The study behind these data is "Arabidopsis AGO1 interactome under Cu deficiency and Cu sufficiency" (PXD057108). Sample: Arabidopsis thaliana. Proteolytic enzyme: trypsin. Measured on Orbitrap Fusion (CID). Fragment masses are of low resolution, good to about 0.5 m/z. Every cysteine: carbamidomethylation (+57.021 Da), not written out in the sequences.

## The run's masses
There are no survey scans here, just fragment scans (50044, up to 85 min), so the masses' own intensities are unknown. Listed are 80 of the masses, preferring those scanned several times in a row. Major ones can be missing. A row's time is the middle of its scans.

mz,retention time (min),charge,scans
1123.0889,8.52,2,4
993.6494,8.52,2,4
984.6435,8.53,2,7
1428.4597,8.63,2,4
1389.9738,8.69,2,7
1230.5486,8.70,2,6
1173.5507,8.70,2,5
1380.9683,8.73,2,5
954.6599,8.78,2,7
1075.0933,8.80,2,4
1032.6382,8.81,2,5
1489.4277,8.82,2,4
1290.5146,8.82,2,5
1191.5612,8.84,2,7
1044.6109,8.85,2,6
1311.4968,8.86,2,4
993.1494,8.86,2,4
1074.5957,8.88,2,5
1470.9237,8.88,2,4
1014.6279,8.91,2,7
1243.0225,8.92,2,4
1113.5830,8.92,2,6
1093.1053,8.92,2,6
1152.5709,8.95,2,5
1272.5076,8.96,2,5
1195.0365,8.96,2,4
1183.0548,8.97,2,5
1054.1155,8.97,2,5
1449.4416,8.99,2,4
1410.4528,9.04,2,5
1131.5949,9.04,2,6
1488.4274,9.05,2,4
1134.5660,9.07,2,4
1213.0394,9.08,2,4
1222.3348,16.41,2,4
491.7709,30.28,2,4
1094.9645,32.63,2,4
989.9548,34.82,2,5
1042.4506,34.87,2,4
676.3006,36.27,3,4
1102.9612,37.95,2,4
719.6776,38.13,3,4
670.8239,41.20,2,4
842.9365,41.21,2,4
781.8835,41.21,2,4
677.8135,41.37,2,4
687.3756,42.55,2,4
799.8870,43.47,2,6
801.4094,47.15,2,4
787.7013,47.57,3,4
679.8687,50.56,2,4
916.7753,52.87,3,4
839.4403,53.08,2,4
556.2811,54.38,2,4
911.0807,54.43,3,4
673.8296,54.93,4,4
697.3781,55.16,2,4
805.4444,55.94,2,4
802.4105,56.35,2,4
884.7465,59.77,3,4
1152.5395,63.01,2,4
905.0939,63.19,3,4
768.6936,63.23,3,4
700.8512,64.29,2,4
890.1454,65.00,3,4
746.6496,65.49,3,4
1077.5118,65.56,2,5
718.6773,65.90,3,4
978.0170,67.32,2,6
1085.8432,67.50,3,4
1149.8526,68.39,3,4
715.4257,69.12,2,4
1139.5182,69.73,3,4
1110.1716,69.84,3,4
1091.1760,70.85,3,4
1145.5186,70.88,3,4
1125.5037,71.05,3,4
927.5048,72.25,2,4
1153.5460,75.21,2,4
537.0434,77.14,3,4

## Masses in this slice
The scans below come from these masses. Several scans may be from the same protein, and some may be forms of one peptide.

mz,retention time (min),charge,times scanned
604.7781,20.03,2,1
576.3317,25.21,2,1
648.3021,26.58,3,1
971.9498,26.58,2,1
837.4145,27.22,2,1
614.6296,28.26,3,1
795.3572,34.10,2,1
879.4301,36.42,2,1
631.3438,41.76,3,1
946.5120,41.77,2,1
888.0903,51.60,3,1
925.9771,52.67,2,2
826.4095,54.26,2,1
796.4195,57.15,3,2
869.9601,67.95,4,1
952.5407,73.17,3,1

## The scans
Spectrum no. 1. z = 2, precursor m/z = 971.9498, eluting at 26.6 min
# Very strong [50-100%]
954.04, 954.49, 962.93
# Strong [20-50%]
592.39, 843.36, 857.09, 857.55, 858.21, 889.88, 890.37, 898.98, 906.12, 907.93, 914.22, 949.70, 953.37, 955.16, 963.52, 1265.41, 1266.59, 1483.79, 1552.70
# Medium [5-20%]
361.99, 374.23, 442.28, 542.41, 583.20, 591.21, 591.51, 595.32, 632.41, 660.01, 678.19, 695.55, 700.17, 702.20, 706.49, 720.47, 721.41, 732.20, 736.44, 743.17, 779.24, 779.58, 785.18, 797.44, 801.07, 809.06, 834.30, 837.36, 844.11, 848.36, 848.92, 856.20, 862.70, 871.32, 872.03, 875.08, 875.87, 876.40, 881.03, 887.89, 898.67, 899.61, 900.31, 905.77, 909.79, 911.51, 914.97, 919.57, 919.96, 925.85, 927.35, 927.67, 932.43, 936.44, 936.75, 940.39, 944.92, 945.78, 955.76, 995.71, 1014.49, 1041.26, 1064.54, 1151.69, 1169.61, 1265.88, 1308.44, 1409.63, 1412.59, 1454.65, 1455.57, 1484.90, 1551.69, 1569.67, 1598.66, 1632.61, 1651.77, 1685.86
Annotated peaks: 374.23 (y3 +KVK), 848.36 (y7), 949.70 (y8 +T), 1064.54 (y9 +D), 1151.69 (y10 +S), 1265.41 (y11 +N), 1412.59 (y12 +F), 1483.79 (y13 +A), 1598.66 (y14 +D), 1685.86 (y15 +S), 843.36 (y15++), 907.93 (y16++ +K), 678.19 (b6), 1454.65 (b13), 1569.67 (b14 +D), 898.98 (b16++ +KV), 442.28 (b4-H2O), 1551.69 (b14-H2O), 1552.70 (b14-NH3), 962.93 (p-H2O++), 1484.90 (y13 isotope)
Leading candidate: EKSDAFNSDTTEEDKVK (firm)
Source protein: 5'-3' exoribonuclease 3 (XRN3, Q9FQ03)

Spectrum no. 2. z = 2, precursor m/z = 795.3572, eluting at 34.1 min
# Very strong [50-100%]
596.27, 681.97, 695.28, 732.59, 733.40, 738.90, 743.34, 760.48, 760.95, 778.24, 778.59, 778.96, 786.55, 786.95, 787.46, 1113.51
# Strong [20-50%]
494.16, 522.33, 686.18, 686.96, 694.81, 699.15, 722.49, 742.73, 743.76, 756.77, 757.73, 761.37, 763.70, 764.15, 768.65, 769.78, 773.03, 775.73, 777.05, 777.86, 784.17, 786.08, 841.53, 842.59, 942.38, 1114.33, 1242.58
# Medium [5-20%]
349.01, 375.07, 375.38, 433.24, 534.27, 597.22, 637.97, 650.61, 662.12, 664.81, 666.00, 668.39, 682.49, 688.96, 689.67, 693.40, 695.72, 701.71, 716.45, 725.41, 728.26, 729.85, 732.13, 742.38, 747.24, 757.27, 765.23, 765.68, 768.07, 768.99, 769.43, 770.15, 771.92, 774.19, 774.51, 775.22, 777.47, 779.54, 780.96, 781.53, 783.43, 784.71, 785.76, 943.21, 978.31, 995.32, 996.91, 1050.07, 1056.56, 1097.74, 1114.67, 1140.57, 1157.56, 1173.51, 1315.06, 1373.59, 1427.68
Annotated peaks: 433.24 (y5), 596.27 (y6 +Y), 841.53 (y8 +NM), 942.38 (y9 +T), 1056.56 (y10 +N), 1113.51 (y11 +G), 695.28 (y13++ +FQ), 349.01 (b3 +SNF), 534.27 (b5 +QG), 1157.56 (b10), 786.55 (p-H2O++), 597.22 (y6 isotope), 943.21 (y9 isotope), 1114.33 (y11 isotope)
Leading candidate: SNFQGNTNMYGSAAK (firm)
Source protein: RNA binding (RRM/RBD/RNP motifs) family protein (At2g28540, A0A178VWU0)

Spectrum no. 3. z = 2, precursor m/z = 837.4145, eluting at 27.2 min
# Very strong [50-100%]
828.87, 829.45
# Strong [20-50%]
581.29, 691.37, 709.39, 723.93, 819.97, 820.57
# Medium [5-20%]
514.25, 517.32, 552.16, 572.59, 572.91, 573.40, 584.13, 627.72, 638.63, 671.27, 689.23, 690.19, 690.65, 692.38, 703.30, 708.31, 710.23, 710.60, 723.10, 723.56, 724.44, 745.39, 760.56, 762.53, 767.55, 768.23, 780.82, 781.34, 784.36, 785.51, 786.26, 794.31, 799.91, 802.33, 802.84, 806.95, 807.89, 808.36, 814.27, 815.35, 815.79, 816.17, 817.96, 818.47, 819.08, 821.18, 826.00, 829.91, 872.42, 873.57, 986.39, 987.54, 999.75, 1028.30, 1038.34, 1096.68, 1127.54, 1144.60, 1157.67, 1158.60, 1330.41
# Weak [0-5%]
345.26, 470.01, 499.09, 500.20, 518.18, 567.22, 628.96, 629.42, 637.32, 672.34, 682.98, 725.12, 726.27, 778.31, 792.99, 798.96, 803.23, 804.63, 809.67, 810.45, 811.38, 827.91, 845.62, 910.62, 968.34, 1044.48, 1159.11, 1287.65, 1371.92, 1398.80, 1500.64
Annotated peaks: 517.32 (y4), 802.33 (y6 +RE), 1144.60 (y10), 572.91 (y10++), 785.51 (b8), 1157.67 (b11 +SRE), 784.36 (y6-H2O), 1127.54 (y10-NH3), 828.87 (p-H2O++), 518.18 (y4 isotope)
Leading candidate: TNANEVGVSREEVNR (firm)
Source protein: RNA binding (RRM/RBD/RNP motifs) family protein (At2g28540, A0A178VWU0)

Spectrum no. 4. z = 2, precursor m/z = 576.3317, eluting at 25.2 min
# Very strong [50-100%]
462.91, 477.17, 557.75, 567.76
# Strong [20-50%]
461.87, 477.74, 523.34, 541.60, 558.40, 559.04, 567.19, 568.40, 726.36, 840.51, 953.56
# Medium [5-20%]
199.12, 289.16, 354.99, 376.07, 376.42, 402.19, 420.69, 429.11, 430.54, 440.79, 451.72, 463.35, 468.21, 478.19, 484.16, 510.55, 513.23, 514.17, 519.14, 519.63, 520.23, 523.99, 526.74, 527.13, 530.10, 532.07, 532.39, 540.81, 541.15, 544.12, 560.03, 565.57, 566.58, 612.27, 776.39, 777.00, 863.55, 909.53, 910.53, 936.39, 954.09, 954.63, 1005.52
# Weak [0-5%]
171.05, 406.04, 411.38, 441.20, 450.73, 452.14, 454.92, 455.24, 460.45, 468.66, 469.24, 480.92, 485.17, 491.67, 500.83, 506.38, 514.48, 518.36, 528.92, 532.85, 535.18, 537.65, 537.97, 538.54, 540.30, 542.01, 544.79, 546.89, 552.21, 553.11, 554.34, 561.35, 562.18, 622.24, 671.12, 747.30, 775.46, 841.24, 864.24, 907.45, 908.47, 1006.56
Annotated peaks: 289.16 (y3 +AAK), 376.07 (y4 +S), 513.23 (y5 +H), 612.27 (y6 +V), 726.36 (y7 +N), 840.51 (y8 +N), 420.69 (y8++), 953.56 (y9 +L), 477.17 (y9++), 526.74 (y10++ +V), 199.12 (b2 +VV), 540.30 (b5 +LNN), 776.39 (b7 +VH), 863.55 (b8 +S), 1005.52 (b10 +AA), 523.34 (b5-NH3), 622.24 (b6-NH3), 171.05 (a2), 567.76 (p-H2O++), 514.17 (y5 isotope), 1006.56 (b10 isotope)
Leading candidate: VVLNNVHSAAK (firm)
Source protein: RNA binding (RRM/RBD/RNP motifs) family protein (At2g28540, A0A178VWU0)

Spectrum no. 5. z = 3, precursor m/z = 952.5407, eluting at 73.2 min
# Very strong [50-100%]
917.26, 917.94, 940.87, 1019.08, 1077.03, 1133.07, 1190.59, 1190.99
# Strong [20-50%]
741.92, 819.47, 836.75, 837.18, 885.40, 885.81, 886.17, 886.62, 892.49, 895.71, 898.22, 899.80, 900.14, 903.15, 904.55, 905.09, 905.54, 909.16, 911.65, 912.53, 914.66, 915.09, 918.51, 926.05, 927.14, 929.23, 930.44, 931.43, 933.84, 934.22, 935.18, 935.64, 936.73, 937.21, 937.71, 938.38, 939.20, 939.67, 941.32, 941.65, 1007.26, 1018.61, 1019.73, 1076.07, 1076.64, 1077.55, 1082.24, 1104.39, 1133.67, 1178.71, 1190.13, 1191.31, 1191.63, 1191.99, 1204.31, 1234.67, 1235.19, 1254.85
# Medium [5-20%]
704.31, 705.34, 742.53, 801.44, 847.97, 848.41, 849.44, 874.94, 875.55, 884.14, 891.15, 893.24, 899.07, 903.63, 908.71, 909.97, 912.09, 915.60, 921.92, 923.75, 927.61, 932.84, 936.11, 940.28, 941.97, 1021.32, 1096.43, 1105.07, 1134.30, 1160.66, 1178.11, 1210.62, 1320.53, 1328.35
Annotated peaks: 911.65 (y8), 741.92 (y14++), 847.97 (y16++ +LV), 904.55 (y17++ +I), 1019.08 (y19++ +EV), 1076.07 (y20++ +D), 1133.07 (y21++ +I), 1190.59 (y22++ +D), 836.75 (y23+++ +K), 704.31 (b6), 819.47 (b7 +D), 1160.66 (b10 +EVI), 1021.32 (b19++), 1234.67 (b23++)
Leading candidate: LSFKDIDEVILVGGSTRIPAVQELVR at M+1 (tentative); or LSFKDIDEVILVGGSTRIPAVQ[Deamidated]ELVR (speculative)
Either deamidation, or the instrument picked a heavier isotope.
Source protein: Heat shock 70 kDa protein 6, chloroplastic (HSP70-6, Q9STW6)

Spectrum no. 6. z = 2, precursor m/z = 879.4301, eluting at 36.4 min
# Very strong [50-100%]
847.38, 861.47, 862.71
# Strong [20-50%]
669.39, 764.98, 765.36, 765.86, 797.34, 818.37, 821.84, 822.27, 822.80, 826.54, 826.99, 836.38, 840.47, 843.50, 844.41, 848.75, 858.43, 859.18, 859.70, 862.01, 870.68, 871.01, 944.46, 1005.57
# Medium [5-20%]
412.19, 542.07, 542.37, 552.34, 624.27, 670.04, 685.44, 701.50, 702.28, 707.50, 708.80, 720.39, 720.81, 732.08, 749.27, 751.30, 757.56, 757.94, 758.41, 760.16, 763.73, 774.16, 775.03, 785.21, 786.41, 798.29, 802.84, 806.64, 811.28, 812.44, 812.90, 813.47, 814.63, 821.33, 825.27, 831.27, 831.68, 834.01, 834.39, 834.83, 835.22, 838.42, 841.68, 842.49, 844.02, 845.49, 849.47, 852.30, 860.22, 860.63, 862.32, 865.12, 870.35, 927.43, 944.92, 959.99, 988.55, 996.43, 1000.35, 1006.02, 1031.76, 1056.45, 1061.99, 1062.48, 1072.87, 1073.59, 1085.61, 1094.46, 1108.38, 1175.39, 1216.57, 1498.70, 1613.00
Annotated peaks: 542.37 (y5), 702.28 (y6 +C), 831.27 (y7 +E), 944.46 (y8 +L), 757.56 (y13++), 821.84 (y14++ +E), 927.43 (b8), 1056.45 (b9 +E), 1216.57 (b10 +C), 669.39 (b6-NH3), 797.34 (b7-NH3 or b14-H2O++), 870.68 (p-H2O++)
Leading candidate: DENNNVKLECPAINK (firm)
Source protein: Heat shock 70 kDa protein 6, chloroplastic (HSP70-6, Q9STW6)

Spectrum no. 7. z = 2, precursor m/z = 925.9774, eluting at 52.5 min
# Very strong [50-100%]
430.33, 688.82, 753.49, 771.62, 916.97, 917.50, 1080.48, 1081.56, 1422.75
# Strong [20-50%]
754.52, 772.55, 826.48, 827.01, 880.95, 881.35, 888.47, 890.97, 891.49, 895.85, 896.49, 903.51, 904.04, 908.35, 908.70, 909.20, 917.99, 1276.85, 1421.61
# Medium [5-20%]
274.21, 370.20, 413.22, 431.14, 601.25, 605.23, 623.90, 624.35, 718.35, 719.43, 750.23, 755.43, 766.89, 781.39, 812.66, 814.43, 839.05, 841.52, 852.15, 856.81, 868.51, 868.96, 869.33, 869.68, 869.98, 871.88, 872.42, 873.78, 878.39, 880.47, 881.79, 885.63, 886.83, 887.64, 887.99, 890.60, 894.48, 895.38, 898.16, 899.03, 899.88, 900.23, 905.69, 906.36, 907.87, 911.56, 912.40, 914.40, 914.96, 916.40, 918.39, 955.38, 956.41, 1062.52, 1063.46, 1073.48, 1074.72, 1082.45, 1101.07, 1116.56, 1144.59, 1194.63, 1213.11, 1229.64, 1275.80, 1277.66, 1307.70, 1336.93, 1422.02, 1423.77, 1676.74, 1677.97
Annotated peaks: 274.21 (y2 +VR), 430.33 (y3 +R), 771.62 (y6 +LLD), 623.90 (y10++), 688.82 (y11++ +E), 826.48 (y13++ +FE), 890.60 (y14++ +K), 605.23 (b5), 718.35 (b6 +L), 878.39 (b7 +C), 1080.48 (b9 +SD), 1421.61 (b12 +LLD), 1676.74 (b14 +RV), 413.22 (y3-NH3), 868.51 (y7-H2O), 1116.56 (y9-NH3), 1229.64 (y10-NH3), 1062.52 (b9-H2O), 1063.46 (b9-NH3), 916.97 (p-H2O++), 431.14 (y3 isotope), 772.55 (y6 isotope)
Leading candidate: AKFEELCSDLLDRVR (firm)
Source protein: Heat shock 70 kDa protein 6, chloroplastic (HSP70-6, Q9STW6)

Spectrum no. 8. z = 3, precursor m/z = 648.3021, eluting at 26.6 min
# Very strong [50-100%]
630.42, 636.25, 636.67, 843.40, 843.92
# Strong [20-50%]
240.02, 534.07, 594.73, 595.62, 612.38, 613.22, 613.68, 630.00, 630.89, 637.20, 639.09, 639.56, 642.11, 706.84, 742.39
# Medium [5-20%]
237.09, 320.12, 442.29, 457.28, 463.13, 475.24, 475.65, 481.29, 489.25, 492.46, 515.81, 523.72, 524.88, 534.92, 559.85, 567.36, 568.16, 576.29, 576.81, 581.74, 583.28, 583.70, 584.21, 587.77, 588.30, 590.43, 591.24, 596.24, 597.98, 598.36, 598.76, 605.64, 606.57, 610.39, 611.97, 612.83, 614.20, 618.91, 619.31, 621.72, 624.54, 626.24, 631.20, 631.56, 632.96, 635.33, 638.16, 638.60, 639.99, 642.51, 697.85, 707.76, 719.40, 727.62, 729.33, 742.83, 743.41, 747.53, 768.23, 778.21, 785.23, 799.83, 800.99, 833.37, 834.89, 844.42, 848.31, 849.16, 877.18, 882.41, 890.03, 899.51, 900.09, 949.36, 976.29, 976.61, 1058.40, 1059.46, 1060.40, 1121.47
The same neutral mass as scan 1, at another charge and at about the same time. Shared peaks include that scan's y7, y8 and y15++.
Annotated peaks: 489.25 (y4), 747.53 (y6 +EE), 848.31 (y7 +T), 949.36 (y8 +T), 475.65 (y8++), 576.29 (y10++ +SD), 706.84 (y12++ +FN), 742.39 (y13++ +A), 799.83 (y14++ +D), 843.40 (y15++ +S), 598.76 (b11++), 729.33 (y6-H2O), 442.29 (b4-H2O), 890.03 (b16-H2O++)
Leading candidate: EKSDAFNSDTTEEDKVK (firm)
Source protein: 5'-3' exoribonuclease 3 (XRN3, Q9FQ03)

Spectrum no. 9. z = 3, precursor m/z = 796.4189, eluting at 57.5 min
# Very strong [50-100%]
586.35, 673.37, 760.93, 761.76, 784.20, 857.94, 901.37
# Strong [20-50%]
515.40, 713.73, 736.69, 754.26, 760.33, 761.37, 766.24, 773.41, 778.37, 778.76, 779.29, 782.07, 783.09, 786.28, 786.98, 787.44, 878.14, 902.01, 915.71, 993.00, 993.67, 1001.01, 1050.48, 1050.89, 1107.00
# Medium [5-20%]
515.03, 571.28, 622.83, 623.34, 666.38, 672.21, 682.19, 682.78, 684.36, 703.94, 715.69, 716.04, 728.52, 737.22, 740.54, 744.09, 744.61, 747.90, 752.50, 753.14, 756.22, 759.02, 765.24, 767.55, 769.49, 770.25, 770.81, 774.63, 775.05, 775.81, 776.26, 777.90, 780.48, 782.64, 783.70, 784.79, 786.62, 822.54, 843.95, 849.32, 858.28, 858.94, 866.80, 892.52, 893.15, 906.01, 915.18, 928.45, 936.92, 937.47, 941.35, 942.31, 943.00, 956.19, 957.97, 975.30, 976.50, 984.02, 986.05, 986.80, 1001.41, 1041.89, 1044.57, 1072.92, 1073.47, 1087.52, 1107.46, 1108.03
Annotated peaks: 515.40 (y4), 586.35 (y5 +A), 673.37 (y6 +S), 1044.57 (y9 +EEI), 571.28 (b5), 684.36 (b6 +I), 736.69 (b13++), 857.94 (b15++ +EI), 901.37 (b16++ +S), 1001.01 (b18++ +AQ), 1050.48 (b19++ +V)
Leading candidate: LECPAINKQFAAEEISAQVLR (firm)
Source protein: Heat shock 70 kDa protein 6, chloroplastic (HSP70-6, Q9STW6)

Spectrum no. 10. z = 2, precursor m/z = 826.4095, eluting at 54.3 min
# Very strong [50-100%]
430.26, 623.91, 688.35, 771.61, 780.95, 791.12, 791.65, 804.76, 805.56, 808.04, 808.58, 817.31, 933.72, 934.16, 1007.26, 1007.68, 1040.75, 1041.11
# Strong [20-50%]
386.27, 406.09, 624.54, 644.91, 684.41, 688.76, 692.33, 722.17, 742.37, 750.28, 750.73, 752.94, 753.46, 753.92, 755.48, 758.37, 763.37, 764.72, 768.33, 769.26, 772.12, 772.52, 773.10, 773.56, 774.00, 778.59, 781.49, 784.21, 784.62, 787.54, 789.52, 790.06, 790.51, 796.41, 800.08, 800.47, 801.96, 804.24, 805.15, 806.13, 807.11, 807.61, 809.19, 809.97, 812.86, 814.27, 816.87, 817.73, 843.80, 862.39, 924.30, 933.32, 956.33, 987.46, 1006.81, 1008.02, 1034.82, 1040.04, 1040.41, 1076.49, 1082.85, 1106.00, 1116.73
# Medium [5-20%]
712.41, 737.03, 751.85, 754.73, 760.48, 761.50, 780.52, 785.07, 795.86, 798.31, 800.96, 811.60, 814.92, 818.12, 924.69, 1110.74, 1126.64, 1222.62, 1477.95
Compared with scan 7, the neutral mass is about 199.14 Da lighter. The peaks in common include scan 7's y3, y6, y10++ and y11++. Moved by the same mass: that scan's b5 to 406.09 (b3 here), b12 to 1222.62 (b10 here).
Annotated peaks: 430.26 (y3 +RVR), 771.61 (y6 +LLD), 386.27 (y6++), 623.91 (y10++), 688.35 (y11++ +E), 752.94 (y12++ +E), 406.09 (b3 +FEE), 1222.62 (b10), 817.31 (p-H2O++)
Leading candidate: FEELCSDLLDRVR (good)
Source protein: Heat shock 70 kDa protein 6, chloroplastic (HSP70-6, Q9STW6) (or a close relative)

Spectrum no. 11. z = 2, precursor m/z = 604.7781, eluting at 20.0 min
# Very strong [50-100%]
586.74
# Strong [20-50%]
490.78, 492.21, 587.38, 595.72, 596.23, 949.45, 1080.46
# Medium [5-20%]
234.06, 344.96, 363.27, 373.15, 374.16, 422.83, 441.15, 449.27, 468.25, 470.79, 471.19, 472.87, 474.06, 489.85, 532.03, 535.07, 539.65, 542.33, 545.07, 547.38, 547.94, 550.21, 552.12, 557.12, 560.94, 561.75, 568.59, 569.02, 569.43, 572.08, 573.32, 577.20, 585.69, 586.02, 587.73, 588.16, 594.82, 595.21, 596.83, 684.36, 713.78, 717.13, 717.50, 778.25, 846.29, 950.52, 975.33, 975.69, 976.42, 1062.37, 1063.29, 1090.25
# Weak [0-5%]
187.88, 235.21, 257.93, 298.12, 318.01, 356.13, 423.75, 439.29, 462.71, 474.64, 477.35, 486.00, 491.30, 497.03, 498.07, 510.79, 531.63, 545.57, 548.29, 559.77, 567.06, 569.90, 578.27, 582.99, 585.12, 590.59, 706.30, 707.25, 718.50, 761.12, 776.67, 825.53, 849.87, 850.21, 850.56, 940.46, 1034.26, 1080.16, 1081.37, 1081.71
Annotated peaks: 234.06 (y2 +SK), 363.27 (y3 +E), 492.21 (y4 +E), 706.30 (y6 +VD), 949.45 (y8 +NE), 1080.46 (y9 +M), 374.16 (b3 +KMN), 717.50 (b6 +EVD), 846.29 (b7 +E), 975.33 (b8 +E), 1062.37 (b9 +S), 356.13 (b3-H2O), 596.23 (p-H2O++), 718.50 (b6 isotope), 950.52 (y8 isotope), 1063.29 (b9 isotope), 1081.37 (y9 isotope)
Leading candidate: KMNEVDEESK (firm)
Source protein: Heat shock 70 kDa protein 6, chloroplastic (HSP70-6, Q9STW6)

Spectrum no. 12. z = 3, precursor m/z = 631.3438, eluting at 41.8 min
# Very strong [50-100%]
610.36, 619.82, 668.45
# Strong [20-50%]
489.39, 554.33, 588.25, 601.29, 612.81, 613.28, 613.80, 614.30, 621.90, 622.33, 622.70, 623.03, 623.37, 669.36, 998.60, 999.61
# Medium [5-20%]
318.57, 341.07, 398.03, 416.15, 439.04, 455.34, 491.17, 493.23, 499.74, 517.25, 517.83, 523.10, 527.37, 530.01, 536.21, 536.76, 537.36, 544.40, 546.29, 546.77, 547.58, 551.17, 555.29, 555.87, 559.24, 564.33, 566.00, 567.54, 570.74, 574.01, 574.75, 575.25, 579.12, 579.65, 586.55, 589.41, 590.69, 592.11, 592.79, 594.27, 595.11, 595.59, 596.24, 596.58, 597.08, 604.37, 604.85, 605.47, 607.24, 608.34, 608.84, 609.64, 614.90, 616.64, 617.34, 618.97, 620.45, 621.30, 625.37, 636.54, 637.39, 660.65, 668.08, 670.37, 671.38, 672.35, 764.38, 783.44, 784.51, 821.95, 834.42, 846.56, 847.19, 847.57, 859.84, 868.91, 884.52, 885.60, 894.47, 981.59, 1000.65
Annotated peaks: 489.39 (y4), 636.54 (y5 +F), 783.44 (y6 +F), 884.52 (y7 +T), 998.60 (y8 +N), 499.74 (y8++), 564.33 (y9++ +E), 613.28 (y10++ +P), 455.34 (b4), 554.33 (b5 +V), 668.45 (b6 +N), 894.47 (b8 +PE), 669.36 (b6 isotope), 885.60 (y7 isotope)
Leading candidate: RQAVVNPENTFFSVKR (firm)
Source protein: Heat shock 70 kDa protein 6, chloroplastic (HSP70-6, Q9STW6) (or a close relative)

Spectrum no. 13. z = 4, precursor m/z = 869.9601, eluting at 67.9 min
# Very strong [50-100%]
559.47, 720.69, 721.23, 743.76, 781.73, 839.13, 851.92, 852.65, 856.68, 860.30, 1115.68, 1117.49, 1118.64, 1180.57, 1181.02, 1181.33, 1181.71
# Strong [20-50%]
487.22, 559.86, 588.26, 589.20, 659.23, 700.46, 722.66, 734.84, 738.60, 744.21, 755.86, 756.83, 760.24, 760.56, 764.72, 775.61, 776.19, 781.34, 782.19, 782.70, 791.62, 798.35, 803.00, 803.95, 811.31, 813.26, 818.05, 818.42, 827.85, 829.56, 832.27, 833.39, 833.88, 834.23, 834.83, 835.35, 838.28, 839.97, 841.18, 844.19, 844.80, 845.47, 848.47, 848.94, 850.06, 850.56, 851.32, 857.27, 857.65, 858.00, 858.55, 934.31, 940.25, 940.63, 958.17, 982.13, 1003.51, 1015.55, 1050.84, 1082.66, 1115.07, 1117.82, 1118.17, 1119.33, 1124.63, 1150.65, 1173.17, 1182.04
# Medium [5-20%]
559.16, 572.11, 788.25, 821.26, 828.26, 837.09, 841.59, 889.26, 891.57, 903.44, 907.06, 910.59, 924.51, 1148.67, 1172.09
Annotated peaks: 487.22 (y5), 588.26 (y6 +T), 659.23 (y7 +A), 760.24 (y8 +T), 1117.49 (y11 +PFI), 958.17 (b18++), 1180.57 (b22++), 1003.51 (y19++ or y10-NH3)
Leading candidate: LTEAAEKAKIELSSLTQTNMSLPFITATADGPK (good)
Source protein: Heat shock 70 kDa protein 6, chloroplastic (HSP70-6, Q9STW6) (or a close relative)

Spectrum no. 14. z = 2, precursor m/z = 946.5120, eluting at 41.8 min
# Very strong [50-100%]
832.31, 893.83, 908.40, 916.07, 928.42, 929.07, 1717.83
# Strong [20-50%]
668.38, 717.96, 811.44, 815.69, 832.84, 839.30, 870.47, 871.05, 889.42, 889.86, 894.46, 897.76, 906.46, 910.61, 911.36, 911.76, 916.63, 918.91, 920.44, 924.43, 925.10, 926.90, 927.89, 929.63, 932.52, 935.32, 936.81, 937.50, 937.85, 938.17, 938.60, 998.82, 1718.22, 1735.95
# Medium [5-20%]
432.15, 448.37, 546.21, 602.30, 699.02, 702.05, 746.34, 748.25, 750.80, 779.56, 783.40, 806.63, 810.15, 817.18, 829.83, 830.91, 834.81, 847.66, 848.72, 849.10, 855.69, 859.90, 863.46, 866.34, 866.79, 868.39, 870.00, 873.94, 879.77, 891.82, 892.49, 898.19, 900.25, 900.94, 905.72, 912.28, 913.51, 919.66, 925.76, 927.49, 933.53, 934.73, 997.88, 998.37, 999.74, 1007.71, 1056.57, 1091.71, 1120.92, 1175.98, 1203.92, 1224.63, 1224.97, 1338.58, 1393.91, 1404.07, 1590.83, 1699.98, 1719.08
The same neutral mass as scan 12, in a different charge state and at about the same time. The peaks in common include that scan's b6, b8, y6 and y8.
Annotated peaks: 783.40 (y6), 998.37 (y8 +NT), 1224.63 (y10 +PE), 1338.58 (y11 +N), 1735.95 (y15), 668.38 (b6), 894.46 (b8 +PE), 1717.83 (b15), 1590.83 (y14-NH3), 1699.98 (b15-H2O), 937.50 (p-H2O++)
Leading candidate: RQAVVNPENTFFSVKR (good)
Source protein: Heat shock 70 kDa protein 6, chloroplastic (HSP70-6, Q9STW6) (or a close relative)

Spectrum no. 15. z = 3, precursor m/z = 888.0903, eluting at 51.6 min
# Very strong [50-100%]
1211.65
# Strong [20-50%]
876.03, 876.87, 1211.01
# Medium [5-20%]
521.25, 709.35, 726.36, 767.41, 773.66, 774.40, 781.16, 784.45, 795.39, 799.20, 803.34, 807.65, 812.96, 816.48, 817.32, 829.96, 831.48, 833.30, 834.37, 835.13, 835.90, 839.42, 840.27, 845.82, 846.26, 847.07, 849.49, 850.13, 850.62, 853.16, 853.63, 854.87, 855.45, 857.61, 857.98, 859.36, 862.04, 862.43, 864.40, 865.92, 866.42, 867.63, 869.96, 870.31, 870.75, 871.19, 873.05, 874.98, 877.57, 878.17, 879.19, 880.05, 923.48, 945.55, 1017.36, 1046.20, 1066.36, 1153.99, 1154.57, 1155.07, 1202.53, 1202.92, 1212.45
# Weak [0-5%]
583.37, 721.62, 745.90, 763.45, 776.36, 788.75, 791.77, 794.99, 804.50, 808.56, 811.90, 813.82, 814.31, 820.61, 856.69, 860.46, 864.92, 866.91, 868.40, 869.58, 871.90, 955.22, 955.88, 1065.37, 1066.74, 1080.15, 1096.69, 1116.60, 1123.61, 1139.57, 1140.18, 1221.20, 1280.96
Annotated peaks: 583.37 (y5), 803.34 (y7 +GY), 1017.36 (y9 +VD), 845.82 (y16++), 1153.99 (y22++), 1211.01 (y23++ +N), 850.62 (y24+++ +Q), 774.40 (b7), 855.45 (b8-H2O), 804.50 (y7 isotope)
Leading candidate: IQNGCSNVVSVDADSVVDGYHGITR (good)
Source protein: RNA binding (RRM/RBD/RNP motifs) family protein (At2g28540, A0A178VWU0)

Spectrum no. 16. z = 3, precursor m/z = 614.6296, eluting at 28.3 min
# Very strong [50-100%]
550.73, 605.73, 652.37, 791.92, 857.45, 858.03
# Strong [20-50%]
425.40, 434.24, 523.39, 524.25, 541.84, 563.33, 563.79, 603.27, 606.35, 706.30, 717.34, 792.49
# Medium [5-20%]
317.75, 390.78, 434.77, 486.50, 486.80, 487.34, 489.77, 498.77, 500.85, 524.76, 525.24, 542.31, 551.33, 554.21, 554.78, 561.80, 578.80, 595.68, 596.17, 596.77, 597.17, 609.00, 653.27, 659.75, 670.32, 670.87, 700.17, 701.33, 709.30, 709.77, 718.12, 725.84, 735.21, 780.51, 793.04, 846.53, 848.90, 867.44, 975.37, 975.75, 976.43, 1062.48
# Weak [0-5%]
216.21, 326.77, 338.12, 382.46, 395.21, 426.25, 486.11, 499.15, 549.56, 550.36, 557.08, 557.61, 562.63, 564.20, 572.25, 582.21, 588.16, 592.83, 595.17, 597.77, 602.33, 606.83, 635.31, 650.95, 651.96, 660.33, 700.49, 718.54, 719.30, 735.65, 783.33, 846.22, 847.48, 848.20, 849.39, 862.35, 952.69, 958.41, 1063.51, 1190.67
Relative to scan 11, this peptide measures about 633.33 Da heavier. Shared peaks include scan 11's b6, b7, b8 and b9. Shifted by that mass: scan 11's y2 to 867.44 (y7 here).
Annotated peaks: 338.12 (y2 +YR), 524.25 (y4 +VS), 652.37 (y5 +Q), 780.51 (y6 +K), 390.78 (y6++), 867.44 (y7 +S), 434.24 (y7++), 498.77 (y8++ +E), 563.33 (y9++ +E), 670.32 (y11++ +VD), 791.92 (y13++ +NE), 857.45 (y14++ +M), 602.33 (b5), 717.34 (b6 +D), 846.53 (b7 +E), 975.37 (b8 +E), 1062.48 (b9 +S), 1190.67 (b10 +K), 635.31 (y5-NH3), 489.77 (y8-H2O++), 425.40 (y7-H2O++ or y3), 609.00 (p-H2O+++), 653.27 (y5 isotope), 847.48 (b7 isotope), 1063.51 (b9 isotope)
Leading candidate: KMNEVDEESKQVSYR (firm)
Source protein: Heat shock 70 kDa protein 6, chloroplastic (HSP70-6, Q9STW6)

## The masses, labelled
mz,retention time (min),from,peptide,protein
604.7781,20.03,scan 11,KMNEVDEESK,HSP70-6
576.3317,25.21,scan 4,VVLNNVHSAAK,RNA binding (RRM/RBD/RNP motifs) family protein (A0A178VWU0)
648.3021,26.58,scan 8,EKSDAFNSDTTEEDKVK,XRN3
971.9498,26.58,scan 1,EKSDAFNSDTTEEDKVK,XRN3
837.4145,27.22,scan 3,TNANEVGVSREEVNR,RNA binding (RRM/RBD/RNP motifs) family protein (A0A178VWU0)
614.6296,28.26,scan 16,KMNEVDEESKQVSYR,HSP70-6
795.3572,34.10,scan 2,SNFQGNTNMYGSAAK,RNA binding (RRM/RBD/RNP motifs) family protein (A0A178VWU0)
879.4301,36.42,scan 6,DENNNVKLECPAINK,HSP70-6
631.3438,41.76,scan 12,RQAVVNPENTFFSVKR,HSP70-6 (or a close relative)
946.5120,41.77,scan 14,RQAVVNPENTFFSVKR,HSP70-6 (or a close relative)
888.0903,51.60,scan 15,IQNGCSNVVSVDADSVVDGYHGITR,RNA binding (RRM/RBD/RNP motifs) family protein (A0A178VWU0)
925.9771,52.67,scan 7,AKFEELCSDLLDRVR,HSP70-6
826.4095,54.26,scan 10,FEELCSDLLDRVR,HSP70-6 (or a close relative)
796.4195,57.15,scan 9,LECPAINKQFAAEEISAQVLR,HSP70-6
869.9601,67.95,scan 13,LTEAAEKAKIELSSLTQTNMSLPFITATADGPK,HSP70-6 (or a close relative)
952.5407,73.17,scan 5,LSFKDIDEVILVGGSTRIPAVQELVR at M+1 (uncertain),HSP70-6

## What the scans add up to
- Scans 2, 3, 4 and 15: 4 peptides of RNA binding (RRM/RBD/RNP motifs) family protein (At2g28540, A0A178VWU0). These scans cover residues 277-287, 427-451, 493-507 and 852-866 of its 960 residues.
- Scans 5, 6, 7, 9, 10, 11, 12, 13, 14 and 16: 9 peptides of Heat shock 70 kDa protein 6, chloroplastic (HSP70-6, Q9STW6). These scans cover residues 132-147, 152-166, 170-197, 333-365, 374-388 and 400-425 of its 718 residues. 3 of the peptides could also come from a close relative.